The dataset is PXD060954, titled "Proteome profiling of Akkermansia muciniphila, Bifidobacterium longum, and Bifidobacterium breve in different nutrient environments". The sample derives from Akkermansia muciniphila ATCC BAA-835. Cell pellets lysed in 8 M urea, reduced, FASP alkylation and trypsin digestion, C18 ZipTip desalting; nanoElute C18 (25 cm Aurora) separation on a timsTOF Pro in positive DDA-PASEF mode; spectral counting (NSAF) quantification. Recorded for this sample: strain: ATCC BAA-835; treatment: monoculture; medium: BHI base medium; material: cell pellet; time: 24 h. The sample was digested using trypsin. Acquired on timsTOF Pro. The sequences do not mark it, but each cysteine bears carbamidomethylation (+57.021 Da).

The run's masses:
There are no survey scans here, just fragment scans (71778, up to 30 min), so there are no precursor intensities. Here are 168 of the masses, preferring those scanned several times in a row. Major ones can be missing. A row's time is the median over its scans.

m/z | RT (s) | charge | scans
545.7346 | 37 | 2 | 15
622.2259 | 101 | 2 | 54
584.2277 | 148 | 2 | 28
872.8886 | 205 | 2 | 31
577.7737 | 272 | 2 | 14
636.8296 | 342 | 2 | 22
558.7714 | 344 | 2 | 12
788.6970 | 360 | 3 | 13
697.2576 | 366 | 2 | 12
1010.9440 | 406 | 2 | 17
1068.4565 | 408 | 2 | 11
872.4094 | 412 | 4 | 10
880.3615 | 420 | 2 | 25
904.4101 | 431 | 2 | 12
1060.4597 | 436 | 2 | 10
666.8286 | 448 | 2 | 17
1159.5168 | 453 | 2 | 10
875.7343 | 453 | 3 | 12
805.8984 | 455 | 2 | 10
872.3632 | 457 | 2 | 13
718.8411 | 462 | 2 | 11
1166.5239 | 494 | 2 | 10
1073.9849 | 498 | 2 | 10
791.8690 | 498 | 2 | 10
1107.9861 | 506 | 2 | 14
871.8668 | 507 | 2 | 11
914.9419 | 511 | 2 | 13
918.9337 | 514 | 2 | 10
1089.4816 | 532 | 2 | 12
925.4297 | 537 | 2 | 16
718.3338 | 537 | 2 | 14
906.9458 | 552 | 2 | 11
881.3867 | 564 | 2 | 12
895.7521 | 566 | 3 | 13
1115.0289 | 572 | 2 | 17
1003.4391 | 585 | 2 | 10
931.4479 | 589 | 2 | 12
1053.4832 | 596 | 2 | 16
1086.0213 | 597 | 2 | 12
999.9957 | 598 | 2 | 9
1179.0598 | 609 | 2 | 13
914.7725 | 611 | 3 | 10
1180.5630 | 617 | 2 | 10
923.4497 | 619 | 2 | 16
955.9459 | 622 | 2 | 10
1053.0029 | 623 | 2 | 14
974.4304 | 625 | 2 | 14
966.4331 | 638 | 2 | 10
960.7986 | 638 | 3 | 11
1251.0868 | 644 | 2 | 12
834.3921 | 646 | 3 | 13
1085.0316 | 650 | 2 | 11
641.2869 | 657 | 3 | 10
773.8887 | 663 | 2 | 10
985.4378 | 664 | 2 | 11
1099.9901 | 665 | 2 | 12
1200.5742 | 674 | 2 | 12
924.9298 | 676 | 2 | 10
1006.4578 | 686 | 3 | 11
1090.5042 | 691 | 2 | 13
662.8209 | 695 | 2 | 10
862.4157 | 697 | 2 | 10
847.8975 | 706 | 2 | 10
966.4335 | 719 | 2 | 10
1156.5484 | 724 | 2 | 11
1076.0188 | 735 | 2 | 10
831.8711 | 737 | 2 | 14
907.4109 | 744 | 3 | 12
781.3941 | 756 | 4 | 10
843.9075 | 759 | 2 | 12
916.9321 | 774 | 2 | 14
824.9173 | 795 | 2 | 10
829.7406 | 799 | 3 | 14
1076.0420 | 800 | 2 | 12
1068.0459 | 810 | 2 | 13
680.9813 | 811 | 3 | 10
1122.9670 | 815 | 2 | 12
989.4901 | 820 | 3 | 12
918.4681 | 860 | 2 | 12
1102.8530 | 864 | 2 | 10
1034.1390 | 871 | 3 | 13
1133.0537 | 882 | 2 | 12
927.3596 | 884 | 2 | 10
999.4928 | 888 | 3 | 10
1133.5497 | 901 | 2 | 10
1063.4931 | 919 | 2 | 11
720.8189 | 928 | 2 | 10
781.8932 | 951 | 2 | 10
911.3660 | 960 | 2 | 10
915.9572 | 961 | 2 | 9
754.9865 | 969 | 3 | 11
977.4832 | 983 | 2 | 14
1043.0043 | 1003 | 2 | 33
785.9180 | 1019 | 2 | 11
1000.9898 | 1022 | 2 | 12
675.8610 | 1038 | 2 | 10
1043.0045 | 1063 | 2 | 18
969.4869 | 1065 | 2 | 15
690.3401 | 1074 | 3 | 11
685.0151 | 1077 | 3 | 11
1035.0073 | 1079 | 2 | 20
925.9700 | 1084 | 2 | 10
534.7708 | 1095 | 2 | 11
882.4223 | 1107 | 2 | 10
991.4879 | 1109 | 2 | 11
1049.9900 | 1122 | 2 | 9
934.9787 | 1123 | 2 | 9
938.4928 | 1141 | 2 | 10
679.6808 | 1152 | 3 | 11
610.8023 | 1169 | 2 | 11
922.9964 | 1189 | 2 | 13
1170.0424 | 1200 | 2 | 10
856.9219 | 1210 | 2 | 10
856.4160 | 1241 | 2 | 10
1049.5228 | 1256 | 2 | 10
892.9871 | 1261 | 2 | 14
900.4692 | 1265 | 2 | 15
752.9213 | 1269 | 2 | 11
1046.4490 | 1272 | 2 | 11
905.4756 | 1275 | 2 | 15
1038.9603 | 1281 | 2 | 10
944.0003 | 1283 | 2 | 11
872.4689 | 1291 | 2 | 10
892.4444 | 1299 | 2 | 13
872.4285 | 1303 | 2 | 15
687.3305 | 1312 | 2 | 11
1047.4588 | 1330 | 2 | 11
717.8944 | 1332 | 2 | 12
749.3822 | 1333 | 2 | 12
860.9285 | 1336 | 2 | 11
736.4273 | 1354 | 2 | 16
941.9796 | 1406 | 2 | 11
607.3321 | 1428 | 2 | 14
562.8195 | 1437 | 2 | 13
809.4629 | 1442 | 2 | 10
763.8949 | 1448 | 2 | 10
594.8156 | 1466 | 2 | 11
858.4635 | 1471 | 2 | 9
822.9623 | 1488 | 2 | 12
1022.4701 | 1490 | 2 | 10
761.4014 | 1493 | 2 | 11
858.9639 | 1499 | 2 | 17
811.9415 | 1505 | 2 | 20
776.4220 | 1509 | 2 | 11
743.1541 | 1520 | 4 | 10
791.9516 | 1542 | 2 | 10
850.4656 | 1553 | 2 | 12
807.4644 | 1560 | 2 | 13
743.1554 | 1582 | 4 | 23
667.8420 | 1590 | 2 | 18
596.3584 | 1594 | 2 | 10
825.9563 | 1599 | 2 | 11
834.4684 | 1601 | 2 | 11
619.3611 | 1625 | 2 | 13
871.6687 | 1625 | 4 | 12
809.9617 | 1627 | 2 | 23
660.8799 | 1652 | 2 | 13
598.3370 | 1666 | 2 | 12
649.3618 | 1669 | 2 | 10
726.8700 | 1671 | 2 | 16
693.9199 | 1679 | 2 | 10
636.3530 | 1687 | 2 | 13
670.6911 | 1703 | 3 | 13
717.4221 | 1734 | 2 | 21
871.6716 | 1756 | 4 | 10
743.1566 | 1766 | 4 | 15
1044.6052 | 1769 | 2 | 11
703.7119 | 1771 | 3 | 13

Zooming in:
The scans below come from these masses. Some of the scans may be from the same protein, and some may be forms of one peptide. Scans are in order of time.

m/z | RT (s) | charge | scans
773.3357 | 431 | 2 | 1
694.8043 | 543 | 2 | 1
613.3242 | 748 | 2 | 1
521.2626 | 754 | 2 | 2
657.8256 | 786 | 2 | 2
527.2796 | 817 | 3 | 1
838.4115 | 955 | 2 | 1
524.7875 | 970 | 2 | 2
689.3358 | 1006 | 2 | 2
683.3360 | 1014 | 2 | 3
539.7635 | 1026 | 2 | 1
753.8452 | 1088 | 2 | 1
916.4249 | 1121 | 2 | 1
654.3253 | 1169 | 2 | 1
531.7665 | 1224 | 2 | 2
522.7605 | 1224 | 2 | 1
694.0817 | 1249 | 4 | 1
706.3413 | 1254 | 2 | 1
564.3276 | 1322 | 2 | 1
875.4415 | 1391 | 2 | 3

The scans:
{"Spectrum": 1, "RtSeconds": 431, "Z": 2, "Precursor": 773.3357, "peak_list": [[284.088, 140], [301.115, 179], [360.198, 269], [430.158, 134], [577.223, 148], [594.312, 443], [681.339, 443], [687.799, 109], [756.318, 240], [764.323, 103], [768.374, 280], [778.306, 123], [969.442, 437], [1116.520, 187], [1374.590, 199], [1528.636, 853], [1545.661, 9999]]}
Shortlist:
1) GNEEFNSSSPHGAGR	0.99
Fragment matches: 1545.661 = precursor, 594.312 = y6, 681.339 = y7, 969.442 = y10, 768.374 = y8, 360.198 = y4, 1374.590 = y13, 1116.520 = y11, 301.115 = b3, 577.223 = b5, 284.088 = b3-NH3, 430.158 = b4, 778.306 = b7, 687.799 = y13^2, 764.323 = precursor-H2O^2

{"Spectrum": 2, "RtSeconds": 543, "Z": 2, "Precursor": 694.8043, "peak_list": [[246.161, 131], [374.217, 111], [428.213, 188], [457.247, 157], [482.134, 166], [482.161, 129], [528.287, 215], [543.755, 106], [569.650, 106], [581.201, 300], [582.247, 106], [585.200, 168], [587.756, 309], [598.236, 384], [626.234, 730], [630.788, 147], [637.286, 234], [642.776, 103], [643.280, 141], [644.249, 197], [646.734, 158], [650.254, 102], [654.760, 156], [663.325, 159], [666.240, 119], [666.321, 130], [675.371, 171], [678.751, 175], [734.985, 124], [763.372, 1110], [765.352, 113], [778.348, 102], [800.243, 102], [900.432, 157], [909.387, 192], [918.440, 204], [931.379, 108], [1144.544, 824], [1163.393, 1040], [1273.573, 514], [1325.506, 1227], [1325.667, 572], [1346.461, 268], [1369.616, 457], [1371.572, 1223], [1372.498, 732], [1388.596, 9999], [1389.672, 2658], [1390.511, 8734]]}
Shortlist:
1) DVCNHPAFEGSR	0.90
Fragment matches: 1388.596 = precursor, 763.372 = y7, 626.234 = b5, 1273.573 = y11, 598.236 = a5, 587.756 = y10^2, 637.286 = y11^2, 900.432 = y8, 666.321 = y6

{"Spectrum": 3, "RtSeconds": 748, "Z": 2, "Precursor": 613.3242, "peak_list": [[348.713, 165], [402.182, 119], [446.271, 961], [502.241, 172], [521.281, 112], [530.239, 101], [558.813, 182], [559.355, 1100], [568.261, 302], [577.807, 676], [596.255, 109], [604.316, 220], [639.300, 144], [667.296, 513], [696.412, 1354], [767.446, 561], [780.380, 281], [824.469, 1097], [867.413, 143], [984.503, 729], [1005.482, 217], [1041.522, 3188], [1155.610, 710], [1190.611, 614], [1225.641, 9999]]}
Shortlist:
1) ALGCGAHLSALR	0.99
Fragment matches: 1225.641 = precursor, 1041.522 = y10, 696.412 = y6, 559.355 = y5, 824.469 = y8, 446.271 = y4, 984.503 = y9, 577.807 = y11^2, 767.446 = y7, 667.296 = b7, 780.380 = b8, 604.316 = precursor-H2O^2, 502.241 = a6, 348.713 = y6^2, 639.300 = a7, 867.413 = b9, 402.182 = b4, 530.239 = b6

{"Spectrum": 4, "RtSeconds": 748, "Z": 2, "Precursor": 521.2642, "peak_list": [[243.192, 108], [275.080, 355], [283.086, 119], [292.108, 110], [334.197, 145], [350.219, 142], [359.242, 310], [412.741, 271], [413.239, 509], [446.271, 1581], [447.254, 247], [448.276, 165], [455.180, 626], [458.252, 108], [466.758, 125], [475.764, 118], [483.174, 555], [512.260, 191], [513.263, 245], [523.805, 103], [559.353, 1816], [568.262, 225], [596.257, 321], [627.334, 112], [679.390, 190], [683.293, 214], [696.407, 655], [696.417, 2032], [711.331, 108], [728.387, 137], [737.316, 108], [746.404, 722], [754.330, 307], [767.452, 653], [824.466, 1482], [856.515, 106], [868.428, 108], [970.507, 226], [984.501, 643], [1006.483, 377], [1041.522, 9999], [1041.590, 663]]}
Relative to scan 3, the neutral mass is about 184.12 Da lighter. Recurring here: that scan's y4, y5, y6, y7, y8 and y9. Moved by the same mass: scan 3's b7 to 483.174 (b5 here), b8 to 596.257 (b6 here), b9 to 683.293 (b7 here).
Shortlist:
1) GCGAHLSALR	0.99
Fragment matches: 1041.522 = precursor, 696.417 = y6, 559.353 = y5, 446.271 = y4, 824.466 = y8, 767.452 = y7, 984.501 = y9, 455.180 = a5, 483.174 = b5, 275.080 = b3, 596.257 = b6, 359.242 = y3, 754.330 = b8, 412.741 = y8^2, 568.262 = a6, 683.293 = b7, 512.260 = precursor-H2O^2, 679.390 = y6-NH3

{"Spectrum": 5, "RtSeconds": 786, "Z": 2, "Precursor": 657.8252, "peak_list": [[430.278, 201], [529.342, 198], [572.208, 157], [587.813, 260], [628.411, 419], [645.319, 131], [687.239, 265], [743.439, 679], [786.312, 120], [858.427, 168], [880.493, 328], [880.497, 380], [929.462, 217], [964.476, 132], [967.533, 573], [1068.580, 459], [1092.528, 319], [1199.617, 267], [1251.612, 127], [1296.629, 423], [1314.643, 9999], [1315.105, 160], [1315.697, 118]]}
Shortlist:
1) DMTSHDVVAIAR	0.99
Fragment matches: 1314.643 = precursor, 743.439 = y7, 967.533 = y9, 1068.580 = y10, 628.411 = y6, 880.497 = y8, 1199.617 = y11, 687.239 = b6, 430.278 = y4, 529.342 = y5, 572.208 = b5, 786.312 = b7

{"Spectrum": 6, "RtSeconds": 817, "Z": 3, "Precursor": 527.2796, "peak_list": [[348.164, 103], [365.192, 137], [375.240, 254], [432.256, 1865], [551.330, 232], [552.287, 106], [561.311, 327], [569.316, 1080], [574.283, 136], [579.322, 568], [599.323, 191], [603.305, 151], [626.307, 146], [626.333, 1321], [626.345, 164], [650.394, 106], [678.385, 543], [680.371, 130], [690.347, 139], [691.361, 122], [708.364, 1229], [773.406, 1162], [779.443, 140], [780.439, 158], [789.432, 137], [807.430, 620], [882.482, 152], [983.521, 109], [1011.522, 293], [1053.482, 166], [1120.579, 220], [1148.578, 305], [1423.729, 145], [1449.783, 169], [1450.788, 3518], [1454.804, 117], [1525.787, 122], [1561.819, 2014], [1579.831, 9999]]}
Shortlist:
1) EPRPVEVFGHGISR	0.99
Fragment matches: 1579.831 = precursor, 1450.788 = y13, 432.256 = y4, 626.333 = y6, 708.364 = b6, 773.406 = y7, 569.316 = y5, 807.430 = b7, 579.322 = b5, 561.311 = b5-H2O, 1148.578 = b10, 1011.522 = b9, 375.240 = y3, 551.330 = a5, 1120.579 = a10, 599.323 = y11^2, 603.305 = b11^2, 779.443 = a7, 690.347 = b6-H2O, 365.192 = b3-H2O, 789.432 = b7-H2O, 680.371 = a6, 983.521 = a9, 552.287 = y5-NH3

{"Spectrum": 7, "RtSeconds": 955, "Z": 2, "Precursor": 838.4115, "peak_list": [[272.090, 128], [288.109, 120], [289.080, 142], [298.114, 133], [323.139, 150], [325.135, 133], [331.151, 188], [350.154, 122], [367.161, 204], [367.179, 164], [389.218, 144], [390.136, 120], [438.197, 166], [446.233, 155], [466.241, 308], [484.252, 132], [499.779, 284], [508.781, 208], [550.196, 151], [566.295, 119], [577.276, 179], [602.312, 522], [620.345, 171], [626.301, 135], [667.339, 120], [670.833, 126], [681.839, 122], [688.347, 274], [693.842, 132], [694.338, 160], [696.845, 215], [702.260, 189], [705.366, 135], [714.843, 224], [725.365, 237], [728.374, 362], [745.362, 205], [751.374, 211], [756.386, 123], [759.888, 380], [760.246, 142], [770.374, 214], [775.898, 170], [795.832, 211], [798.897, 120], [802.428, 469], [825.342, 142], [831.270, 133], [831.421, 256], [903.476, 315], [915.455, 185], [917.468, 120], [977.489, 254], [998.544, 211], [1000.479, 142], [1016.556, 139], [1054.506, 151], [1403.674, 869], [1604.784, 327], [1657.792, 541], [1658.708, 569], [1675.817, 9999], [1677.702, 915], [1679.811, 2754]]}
Shortlist:
1) HQTVSFGTAAVECLR	0.90
Fragment matches: 1675.817 = precursor, 466.241 = b4, 696.845 = y13-H2O^2, 577.276 = y4, 367.179 = b3, 1000.479 = b10

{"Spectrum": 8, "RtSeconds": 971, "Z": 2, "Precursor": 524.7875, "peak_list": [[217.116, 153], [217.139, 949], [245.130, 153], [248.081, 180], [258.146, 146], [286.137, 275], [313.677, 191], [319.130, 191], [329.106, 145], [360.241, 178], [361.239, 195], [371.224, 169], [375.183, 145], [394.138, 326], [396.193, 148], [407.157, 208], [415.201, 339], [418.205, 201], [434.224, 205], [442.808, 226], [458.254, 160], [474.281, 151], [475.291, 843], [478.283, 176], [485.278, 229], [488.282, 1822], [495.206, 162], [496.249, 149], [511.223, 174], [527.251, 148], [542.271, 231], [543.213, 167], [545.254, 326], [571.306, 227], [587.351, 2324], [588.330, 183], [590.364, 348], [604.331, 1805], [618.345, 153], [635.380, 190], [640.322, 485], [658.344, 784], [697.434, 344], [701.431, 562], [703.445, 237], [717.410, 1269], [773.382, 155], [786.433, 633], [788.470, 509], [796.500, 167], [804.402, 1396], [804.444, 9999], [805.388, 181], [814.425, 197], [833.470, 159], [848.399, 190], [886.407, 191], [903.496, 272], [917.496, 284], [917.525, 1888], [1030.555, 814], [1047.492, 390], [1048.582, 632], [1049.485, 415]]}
Shortlist:
1) MLSLESQIK	0.99
Fragment matches: 804.444 = y7, 917.525 = y8, 604.331 = y5, 717.410 = y6, 217.139 = a2, 475.291 = y4, 786.433 = y7-H2O, 371.224 = y3-NH3, 458.254 = y4-NH3, 245.130 = b2

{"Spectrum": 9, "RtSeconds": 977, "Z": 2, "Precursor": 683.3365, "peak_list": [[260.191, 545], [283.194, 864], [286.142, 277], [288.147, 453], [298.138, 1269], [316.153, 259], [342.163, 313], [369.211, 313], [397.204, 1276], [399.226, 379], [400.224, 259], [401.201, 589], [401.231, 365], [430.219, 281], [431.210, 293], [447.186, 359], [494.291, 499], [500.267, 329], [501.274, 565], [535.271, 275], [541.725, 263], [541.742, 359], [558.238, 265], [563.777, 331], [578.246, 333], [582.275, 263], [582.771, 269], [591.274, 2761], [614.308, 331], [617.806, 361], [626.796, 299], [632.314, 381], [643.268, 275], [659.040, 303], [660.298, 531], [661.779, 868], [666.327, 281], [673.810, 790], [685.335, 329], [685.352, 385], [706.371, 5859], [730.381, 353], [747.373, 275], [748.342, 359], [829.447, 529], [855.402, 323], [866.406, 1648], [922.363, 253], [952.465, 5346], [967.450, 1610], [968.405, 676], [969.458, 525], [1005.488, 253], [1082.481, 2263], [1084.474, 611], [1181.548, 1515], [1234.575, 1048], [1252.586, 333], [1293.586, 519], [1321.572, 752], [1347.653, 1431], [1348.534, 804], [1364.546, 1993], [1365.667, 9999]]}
Shortlist:
1) IAVDTCPDAYLK	0.99
Fragment matches: 1365.667 = precursor, 706.371 = y6, 591.274 = y10^2, 1082.481 = y9, 866.406 = y7, 967.450 = y8, 1181.548 = y10, 1234.575 = y11-H2O, 660.298 = b6, 494.291 = y4, 399.226 = b4, 447.186 = int(PDAY), 541.742 = y9^2, 1252.586 = y11, 500.267 = b5, 626.796 = y11^2, 582.771 = y10-NH3^2, 582.275 = y10-H2O^2

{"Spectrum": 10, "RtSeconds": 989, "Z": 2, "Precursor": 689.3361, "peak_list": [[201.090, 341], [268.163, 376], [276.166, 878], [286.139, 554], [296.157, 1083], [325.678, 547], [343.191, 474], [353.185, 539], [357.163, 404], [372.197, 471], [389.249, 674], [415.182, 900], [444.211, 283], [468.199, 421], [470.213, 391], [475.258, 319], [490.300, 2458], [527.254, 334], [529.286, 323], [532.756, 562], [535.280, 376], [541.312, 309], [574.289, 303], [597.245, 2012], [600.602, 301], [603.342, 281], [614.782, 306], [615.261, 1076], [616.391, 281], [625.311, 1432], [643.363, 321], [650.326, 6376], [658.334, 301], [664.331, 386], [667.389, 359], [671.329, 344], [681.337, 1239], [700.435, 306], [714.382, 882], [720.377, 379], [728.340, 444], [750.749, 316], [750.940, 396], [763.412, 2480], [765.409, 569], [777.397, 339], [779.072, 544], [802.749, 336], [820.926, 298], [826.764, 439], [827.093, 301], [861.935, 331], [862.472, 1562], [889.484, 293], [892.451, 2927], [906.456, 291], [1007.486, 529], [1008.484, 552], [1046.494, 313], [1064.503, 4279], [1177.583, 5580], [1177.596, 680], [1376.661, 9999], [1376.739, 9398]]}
Shortlist:
1) EALGDEICTITR	0.99
Fragment matches: 650.326 = y5, 1177.583 = y10, 1064.503 = y9, 892.451 = y7, 763.412 = y6, 490.300 = y4, 597.245 = b6-H2O, 296.157 = b3-H2O, 615.261 = b6, 415.182 = int(LGDE), 276.166 = y2, 389.249 = y3, 532.756 = y9^2, 286.139 = int(LGD), 1008.484 = y8 13C, 353.185 = b4-H2O, 1007.486 = y8, 728.340 = b7, 201.090 = b2, 1046.494 = y9-H2O

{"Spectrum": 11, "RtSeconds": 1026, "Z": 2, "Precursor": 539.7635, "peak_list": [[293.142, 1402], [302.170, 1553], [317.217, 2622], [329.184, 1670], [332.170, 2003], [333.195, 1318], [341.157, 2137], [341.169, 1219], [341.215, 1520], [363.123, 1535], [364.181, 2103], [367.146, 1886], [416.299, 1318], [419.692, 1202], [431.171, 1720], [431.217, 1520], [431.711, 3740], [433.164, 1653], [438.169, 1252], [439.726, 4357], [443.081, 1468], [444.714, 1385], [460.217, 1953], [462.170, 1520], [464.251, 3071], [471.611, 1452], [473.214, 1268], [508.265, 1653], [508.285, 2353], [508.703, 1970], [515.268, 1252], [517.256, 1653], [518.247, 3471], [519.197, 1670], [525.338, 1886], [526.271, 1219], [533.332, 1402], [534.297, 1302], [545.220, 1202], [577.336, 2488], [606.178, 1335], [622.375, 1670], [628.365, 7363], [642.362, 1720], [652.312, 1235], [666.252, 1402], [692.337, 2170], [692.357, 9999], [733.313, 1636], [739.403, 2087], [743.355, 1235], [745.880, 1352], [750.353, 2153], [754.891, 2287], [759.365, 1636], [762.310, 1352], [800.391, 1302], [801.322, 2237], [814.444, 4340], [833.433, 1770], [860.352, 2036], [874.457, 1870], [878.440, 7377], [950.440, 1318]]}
Shortlist:
1) EAWDLM[Oxidation]GIK	0.99
Fragment matches: 692.357 = y6, 878.440 = y7, 628.365 = y6-CH4SO, 439.726 = y7^2, 814.444 = y7-CH4SO, 464.251 = y4, 317.217 = y3, 577.336 = y5, 801.322 = b7-H2O, 762.310 = b6

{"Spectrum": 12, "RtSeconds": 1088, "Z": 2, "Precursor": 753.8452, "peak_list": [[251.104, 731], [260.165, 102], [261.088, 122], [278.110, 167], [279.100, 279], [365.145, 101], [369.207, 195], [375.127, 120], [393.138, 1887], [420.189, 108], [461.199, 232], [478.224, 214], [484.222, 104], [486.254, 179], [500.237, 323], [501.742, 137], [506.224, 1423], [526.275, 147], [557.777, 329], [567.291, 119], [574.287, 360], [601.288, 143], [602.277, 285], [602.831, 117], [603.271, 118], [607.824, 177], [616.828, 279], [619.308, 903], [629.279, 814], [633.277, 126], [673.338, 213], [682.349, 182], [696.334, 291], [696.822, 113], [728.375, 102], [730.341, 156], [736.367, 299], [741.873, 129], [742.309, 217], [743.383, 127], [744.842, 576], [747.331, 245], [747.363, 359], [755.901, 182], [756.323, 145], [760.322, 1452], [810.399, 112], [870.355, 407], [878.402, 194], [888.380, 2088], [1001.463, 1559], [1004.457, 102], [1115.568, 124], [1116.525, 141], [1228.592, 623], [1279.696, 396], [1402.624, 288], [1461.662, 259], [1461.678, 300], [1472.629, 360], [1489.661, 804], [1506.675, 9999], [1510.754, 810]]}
Shortlist:
1) DYNLLQMEMGHR	0.99
Fragment matches: 1506.675 = precursor, 888.380 = y7, 393.138 = b3, 1001.463 = y8, 760.322 = y6, 506.224 = b4, 619.308 = b5, 629.279 = y5, 251.104 = a2, 1228.592 = y10, 744.842 = precursor-H2O^2, 870.355 = y7-H2O, 747.363 = b6, 557.777 = y9^2, 500.237 = y4, 696.334 = y11^2, 602.277 = b5-NH3, 279.100 = b2, 742.309 = y6-H2O, 369.207 = y3, 878.402 = b7, 730.341 = b6-NH3, 601.288 = b5-H2O, 261.088 = b2-H2O, 375.127 = b3-H2O, 365.145 = a3

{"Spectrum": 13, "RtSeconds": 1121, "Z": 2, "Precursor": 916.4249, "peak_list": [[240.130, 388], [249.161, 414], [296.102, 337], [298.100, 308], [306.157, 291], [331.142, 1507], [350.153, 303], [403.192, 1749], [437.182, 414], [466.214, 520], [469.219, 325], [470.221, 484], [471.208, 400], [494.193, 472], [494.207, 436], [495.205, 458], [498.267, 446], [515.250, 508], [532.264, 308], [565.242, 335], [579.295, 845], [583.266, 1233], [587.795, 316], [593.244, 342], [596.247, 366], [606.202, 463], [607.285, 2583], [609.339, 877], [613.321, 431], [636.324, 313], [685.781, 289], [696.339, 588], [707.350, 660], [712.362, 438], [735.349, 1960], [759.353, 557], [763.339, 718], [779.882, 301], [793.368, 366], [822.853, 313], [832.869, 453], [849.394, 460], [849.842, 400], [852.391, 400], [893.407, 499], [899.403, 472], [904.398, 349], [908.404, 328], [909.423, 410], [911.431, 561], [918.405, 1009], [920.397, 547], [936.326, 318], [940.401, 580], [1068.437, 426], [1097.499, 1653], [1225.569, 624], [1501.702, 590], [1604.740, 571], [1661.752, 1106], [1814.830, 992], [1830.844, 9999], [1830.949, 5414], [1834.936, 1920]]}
Shortlist:
1) GLCYLQGENTLNYMR	0.99
Fragment matches: 607.285 = b5, 735.349 = b6, 1097.499 = y9, 331.142 = b3, 583.266 = y4, 1661.752 = y13, 579.295 = a5, 707.350 = a6, 1225.569 = y10, 1501.702 = y12, 696.339 = y5, 911.431 = y7, 494.207 = b4, 437.182 = int(LCY), 904.398 = b8-NH3, 565.242 = int(CYLQ), 469.219 = y3, 822.853 = y13-NH3^2, 306.157 = y2

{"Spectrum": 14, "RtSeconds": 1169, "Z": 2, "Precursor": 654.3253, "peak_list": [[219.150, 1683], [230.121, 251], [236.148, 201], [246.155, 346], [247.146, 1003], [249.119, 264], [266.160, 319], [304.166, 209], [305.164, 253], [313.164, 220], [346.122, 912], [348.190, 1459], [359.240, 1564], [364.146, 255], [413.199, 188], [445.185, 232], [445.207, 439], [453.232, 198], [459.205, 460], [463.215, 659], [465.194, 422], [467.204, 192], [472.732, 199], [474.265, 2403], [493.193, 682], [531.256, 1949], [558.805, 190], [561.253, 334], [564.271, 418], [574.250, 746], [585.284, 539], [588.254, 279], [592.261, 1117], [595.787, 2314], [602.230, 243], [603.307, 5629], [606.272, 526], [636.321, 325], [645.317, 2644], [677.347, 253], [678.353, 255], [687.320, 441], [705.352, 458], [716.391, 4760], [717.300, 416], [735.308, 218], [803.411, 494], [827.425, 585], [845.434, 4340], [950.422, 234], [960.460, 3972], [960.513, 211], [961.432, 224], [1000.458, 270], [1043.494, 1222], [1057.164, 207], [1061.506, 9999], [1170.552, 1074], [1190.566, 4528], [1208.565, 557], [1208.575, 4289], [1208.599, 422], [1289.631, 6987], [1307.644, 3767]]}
Shortlist:
1) VFTDELEDLAR	0.99
Fragment matches: 1061.506 = y9, 603.307 = y5, 716.391 = y6, 1190.566 = y10-H2O, 845.434 = y7, 1208.575 = y10, 960.460 = y8, 1307.644 = precursor, 645.317 = precursor-H2O^2, 474.265 = y4, 595.787 = y10-H2O^2, 531.256 = y9^2, 219.150 = a2, 359.240 = y3, 348.190 = b3, 1043.494 = y9-H2O, 592.261 = b5, 247.146 = b2, 346.122 = int(TDE), 574.250 = b5-H2O, 493.193 = int(FTDE), 463.215 = b4, 827.425 = y7-H2O, 459.205 = int(TDEL), 445.207 = b4-H2O, 246.155 = y2, 364.146 = int(FTD)

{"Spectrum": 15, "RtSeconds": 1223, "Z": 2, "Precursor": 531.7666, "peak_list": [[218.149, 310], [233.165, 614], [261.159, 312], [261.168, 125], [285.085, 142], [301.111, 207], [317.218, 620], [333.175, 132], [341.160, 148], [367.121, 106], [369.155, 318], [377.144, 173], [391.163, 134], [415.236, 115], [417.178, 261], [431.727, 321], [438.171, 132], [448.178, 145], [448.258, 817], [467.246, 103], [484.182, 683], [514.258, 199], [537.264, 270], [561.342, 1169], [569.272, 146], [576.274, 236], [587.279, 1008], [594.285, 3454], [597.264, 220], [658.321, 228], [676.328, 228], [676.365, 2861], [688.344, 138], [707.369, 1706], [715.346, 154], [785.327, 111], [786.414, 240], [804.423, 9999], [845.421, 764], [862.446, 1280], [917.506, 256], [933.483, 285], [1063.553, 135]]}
Compared with scan 11, this peptide measures about 15.99 Da lighter. Recurring here: scan 11's y3. Shifted by that mass, divided by the ion's charge: scan 11's y4 to 448.258, y5 to 561.342, y6 to 676.365, y7 to 862.446, y7^2 to 431.727.
Shortlist:
1) EAWDLMGIK	0.99
Fragment matches: 676.365 = y6, 862.446 = y7, 561.342 = y5, 448.258 = y4, 845.421 = y7-NH3, 484.182 = b4-H2O, 317.218 = y3, 431.727 = y7^2, 369.155 = b3-H2O, 933.483 = y8, 417.178 = int(DLMG), 597.264 = b5-H2O, 415.236 = int(LMGI), 785.327 = b7-H2O, 467.246 = y8^2

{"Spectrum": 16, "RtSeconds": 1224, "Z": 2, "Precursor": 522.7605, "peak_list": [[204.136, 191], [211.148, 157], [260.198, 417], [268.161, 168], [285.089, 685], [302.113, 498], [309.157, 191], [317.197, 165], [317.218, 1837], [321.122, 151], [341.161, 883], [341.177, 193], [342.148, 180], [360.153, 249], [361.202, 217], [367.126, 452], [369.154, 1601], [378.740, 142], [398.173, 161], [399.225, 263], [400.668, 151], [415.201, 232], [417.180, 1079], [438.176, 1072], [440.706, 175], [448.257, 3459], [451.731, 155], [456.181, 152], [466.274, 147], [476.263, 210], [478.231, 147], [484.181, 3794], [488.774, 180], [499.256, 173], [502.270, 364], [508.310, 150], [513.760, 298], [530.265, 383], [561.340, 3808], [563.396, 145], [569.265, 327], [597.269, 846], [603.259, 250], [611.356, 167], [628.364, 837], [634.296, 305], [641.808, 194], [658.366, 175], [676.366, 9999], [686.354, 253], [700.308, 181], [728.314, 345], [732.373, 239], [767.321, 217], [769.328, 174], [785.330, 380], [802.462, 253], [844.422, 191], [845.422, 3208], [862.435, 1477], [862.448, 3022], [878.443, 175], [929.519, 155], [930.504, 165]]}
Relative to scan 15, the neutral mass is about 18.01 Da lighter. The peaks in common include that scan's y3, y4, y5, y6 and y7.
Shortlist:
1) [Glu->pyro-Glu]-EAWDLMGIK	0.75
2) something unlisted	0.25
Fragment matches: 676.366 = y6, 561.340 = y5, 484.181 = b4, 448.257 = y4, 845.422 = y7-NH3, 862.448 = y7, 317.218 = y3, 369.154 = b3, 417.180 = int(DLMG), 341.161 = a3, 597.269 = b5, 302.113 = int(WD), 260.198 = y2, 785.330 = b7, 728.314 = b6, 513.760 = precursor-H2O^2, 767.321 = b7-H2O, 844.422 = y7-H2O, 700.308 = a6, 658.366 = y6-H2O

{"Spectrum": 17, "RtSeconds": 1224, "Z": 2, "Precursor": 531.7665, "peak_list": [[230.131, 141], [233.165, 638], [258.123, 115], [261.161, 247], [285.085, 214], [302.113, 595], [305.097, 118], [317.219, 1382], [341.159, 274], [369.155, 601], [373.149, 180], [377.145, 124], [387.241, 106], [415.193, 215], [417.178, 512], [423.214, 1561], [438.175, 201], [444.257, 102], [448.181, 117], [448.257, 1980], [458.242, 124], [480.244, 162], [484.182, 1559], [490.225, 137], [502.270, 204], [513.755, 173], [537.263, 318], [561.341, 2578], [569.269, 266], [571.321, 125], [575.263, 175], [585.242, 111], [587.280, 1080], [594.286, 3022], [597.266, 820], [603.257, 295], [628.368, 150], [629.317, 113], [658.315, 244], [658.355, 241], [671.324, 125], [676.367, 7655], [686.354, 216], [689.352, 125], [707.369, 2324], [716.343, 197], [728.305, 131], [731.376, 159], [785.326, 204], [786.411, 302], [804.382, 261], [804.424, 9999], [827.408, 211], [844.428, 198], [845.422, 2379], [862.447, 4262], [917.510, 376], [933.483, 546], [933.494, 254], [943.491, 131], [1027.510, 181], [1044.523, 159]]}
Same precursor as scan 15 and at about the same time. The peaks in common include scan 15's y3, y4, y5, y6, y7 and y8.
Shortlist:
1) EAWDLMGIK	0.99
Fragment matches: 676.367 = y6, 862.447 = y7, 561.341 = y5, 845.422 = y7-NH3, 448.257 = y4, 423.214 = y7-NH3^2, 484.182 = b4-H2O, 317.219 = y3, 597.266 = b5-H2O, 369.155 = b3-H2O, 302.113 = int(WD), 933.483 = y8, 417.178 = int(DLMG), 658.355 = y6-H2O, 415.193 = int(WDL), 785.326 = b7-H2O, 844.428 = y7-H2O, 373.149 = int(AWD), 728.305 = b6-H2O, 458.242 = y8-H2O^2, 258.123 = int(AW)

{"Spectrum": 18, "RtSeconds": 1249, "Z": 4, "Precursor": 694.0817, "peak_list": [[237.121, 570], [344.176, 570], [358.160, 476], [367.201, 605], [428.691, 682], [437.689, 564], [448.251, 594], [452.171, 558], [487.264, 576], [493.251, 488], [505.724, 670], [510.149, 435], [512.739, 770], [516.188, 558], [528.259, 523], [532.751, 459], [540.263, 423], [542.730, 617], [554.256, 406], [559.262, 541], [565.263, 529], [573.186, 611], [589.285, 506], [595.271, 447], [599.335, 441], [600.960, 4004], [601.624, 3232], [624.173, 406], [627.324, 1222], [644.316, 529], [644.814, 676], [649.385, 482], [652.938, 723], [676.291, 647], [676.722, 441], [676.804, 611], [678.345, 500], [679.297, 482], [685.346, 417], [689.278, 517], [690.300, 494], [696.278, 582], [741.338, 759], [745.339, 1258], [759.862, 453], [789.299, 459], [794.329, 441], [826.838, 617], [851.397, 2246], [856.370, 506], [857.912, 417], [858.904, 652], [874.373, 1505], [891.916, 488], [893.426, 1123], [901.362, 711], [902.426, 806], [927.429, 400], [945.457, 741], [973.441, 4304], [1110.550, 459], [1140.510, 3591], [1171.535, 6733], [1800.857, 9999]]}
Shortlist:
1) TKVDDGEEVPSVTEIFQSANWHER	0.90
Fragment matches: 1800.857 = y15, 973.441 = b9, 600.960 = y15^3, 1140.510 = b11-NH3, 874.373 = b8, 745.339 = b7, 741.338 = y5, 428.691 = b8-H2O^2, 644.814 = y10^2 13C, 505.724 = y8-NH3^2, 437.689 = b8^2, 559.262 = b5, 644.316 = y10^2, 856.370 = b8-H2O, 891.916 = y15-H2O^2, 358.160 = int(EEV)

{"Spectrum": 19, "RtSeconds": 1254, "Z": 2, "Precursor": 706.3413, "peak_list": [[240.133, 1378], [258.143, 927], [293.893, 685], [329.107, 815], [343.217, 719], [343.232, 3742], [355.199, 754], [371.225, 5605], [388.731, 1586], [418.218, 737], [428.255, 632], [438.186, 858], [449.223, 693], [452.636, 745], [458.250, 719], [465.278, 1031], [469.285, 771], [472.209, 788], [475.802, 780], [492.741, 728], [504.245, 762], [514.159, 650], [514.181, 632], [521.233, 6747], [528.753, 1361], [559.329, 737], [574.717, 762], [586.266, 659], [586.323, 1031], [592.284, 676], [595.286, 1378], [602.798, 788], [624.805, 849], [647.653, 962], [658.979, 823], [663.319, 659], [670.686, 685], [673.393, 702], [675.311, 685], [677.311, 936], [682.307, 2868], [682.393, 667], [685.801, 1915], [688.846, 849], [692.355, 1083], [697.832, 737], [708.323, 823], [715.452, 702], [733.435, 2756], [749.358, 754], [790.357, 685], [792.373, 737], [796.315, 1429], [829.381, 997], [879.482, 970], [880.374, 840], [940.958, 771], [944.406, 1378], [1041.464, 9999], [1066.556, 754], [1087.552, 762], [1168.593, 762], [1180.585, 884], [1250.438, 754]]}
Shortlist:
1) LSGLPDFSSFDAR	0.99
Fragment matches: 1041.464 = y9, 521.233 = y9^2, 371.225 = b4, 343.232 = a4, 682.307 = y6, 240.133 = b3-H2O, 595.286 = y5, 944.406 = y8, 829.381 = y7, 258.143 = b3, 355.199 = int(SGLP), 697.832 = precursor-NH3^2

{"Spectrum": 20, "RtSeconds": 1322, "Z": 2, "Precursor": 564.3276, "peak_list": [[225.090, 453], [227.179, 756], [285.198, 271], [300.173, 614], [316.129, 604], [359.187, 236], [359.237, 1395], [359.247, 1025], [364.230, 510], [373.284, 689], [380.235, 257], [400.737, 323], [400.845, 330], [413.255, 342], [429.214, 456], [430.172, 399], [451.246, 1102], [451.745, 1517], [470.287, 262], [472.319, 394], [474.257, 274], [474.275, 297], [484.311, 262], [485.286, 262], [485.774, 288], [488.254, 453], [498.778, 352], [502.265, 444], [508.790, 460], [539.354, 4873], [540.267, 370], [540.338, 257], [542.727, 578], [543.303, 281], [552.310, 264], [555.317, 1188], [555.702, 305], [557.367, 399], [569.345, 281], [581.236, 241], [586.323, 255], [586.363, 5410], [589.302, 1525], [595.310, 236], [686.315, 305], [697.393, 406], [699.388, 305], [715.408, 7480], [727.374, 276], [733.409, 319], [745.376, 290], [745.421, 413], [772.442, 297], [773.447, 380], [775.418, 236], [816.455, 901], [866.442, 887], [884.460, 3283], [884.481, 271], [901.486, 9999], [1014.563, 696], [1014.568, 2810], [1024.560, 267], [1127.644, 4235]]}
Shortlist:
1) LLWENIALR	0.45
2) LLWENIAIR	0.45
Fragment matches (first sequence): 901.486 = y7, 715.408 = y6, 586.363 = y5, 1127.644 = precursor, 884.460 = y7-NH3, 1014.568 = y8, 359.237 = y3, 555.317 = precursor-H2O^2, 451.246 = y7^2, 316.129 = int(WE), 429.214 = int(LWE), 697.393 = y6-H2O, 430.172 = int(WEN), 472.319 = y4, 498.778 = y8-H2O^2, 413.255 = b3, 569.345 = y5-NH3

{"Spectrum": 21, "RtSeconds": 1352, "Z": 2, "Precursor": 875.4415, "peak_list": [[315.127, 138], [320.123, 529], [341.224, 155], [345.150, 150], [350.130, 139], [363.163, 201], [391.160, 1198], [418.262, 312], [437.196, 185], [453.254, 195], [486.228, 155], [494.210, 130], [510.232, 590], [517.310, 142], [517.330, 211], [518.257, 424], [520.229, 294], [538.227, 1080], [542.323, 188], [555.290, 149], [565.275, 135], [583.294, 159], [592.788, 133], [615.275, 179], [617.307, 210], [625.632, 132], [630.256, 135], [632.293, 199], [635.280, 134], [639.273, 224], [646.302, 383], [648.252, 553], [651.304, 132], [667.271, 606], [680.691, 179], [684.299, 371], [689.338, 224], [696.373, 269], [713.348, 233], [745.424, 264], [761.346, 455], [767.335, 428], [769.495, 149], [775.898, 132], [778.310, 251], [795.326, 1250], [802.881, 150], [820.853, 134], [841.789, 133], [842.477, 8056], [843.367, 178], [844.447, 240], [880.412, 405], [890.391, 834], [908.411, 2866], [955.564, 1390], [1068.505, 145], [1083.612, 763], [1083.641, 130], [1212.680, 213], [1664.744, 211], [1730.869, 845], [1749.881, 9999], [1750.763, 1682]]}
Shortlist:
1) FDGAFEQIPPMVSAIK	0.99
Fragment matches: 1749.881 = precursor, 842.477 = y8, 908.411 = b8, 955.564 = y9, 795.326 = b7, 391.160 = b4, 538.227 = b5, 890.391 = b8-H2O, 1083.612 = y10, 667.271 = b6, 510.232 = a5, 320.123 = b3, 767.335 = a7, 518.257 = int(FEQI), 880.412 = a8, 418.262 = y4, 745.424 = y7, 778.310 = b7-NH3, 639.273 = a6, 1212.680 = y11, 517.330 = y5, 363.163 = a4, 542.323 = y10^2

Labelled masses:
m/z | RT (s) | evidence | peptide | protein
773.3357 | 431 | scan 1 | GNEEFNSSSPHGAGR | 3'-phosphate/5'-hydroxy nucleic acid ligase (B2UQK6)
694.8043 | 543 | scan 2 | DVCNHPAFEGSR | 3'-phosphate/5'-hydroxy nucleic acid ligase (B2UQK6)
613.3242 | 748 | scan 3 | ALGCGAHLSALR | truB
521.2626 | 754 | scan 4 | GCGAHLSALR | truB
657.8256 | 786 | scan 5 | DMTSHDVVAIAR | truB
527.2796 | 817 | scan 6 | EPRPVEVFGHGISR | truB
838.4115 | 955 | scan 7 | HQTVSFGTAAVECLR | Integrase family protein (B2UM34)
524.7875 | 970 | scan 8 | MLSLESQIK | nuoC
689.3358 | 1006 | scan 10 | EALGDEICTITR | Integrase family protein (B2UM34)
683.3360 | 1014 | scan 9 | IAVDTCPDAYLK | 3'-phosphate/5'-hydroxy nucleic acid ligase (B2UQK6)
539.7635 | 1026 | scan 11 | EAWDLM[Oxidation]GIK | nuoC
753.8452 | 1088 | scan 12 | DYNLLQMEMGHR | Integrase family protein (B2UM34)
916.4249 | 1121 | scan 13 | GLCYLQGENTLNYMR | 3'-phosphate/5'-hydroxy nucleic acid ligase (B2UQK6)
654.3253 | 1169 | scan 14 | VFTDELEDLAR | 3'-phosphate/5'-hydroxy nucleic acid ligase (B2UQK6)
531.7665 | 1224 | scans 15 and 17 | EAWDLMGIK | nuoC
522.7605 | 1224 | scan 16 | [Glu->pyro-Glu]-EAWDLMGIK (uncertain) | nuoC, if the peptide is right
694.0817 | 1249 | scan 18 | TKVDDGEEVPSVTEIFQSANWHER | nuoC
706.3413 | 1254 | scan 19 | LSGLPDFSSFDAR | 3'-phosphate/5'-hydroxy nucleic acid ligase (B2UQK6)
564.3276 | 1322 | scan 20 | LLWENIALR (I or L uncertain) | Integrase family protein (B2UM34)
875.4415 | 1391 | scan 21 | FDGAFEQIPPMVSAIK | truB

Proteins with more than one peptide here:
- Scans 1, 2, 9, 13, 14 and 19: 6 peptides of 3'-phosphate/5'-hydroxy nucleic acid ligase (Amuc_0909, B2UQK6). These scans cover residues 13-23, 28-39, 83-95, 184-195, 200-214 and 287-301 of its 371 residues.
- Scans 3, 4, 5, 6 and 21: 5 peptides of tRNA pseudouridine synthase B (truB, B2UQ50). These scans cover residues 21-32, 115-130, 149-162 and 190-201 of its 244 residues.
- Scans 7, 10, 12 and 20: 4 peptides of Integrase family protein (Amuc_1659, B2UM34). These scans cover residues 39-50, 66-80, 215-223 and 311-322 of its 366 residues.
- Scans 8, 11, 15, 17 and 18: 3 peptides of NADH-quinone oxidoreductase subunit C (nuoC, B2UPT7). These scans cover residues 1-9 and 93-125 of its 194 residues. Scan 16 may belong here too.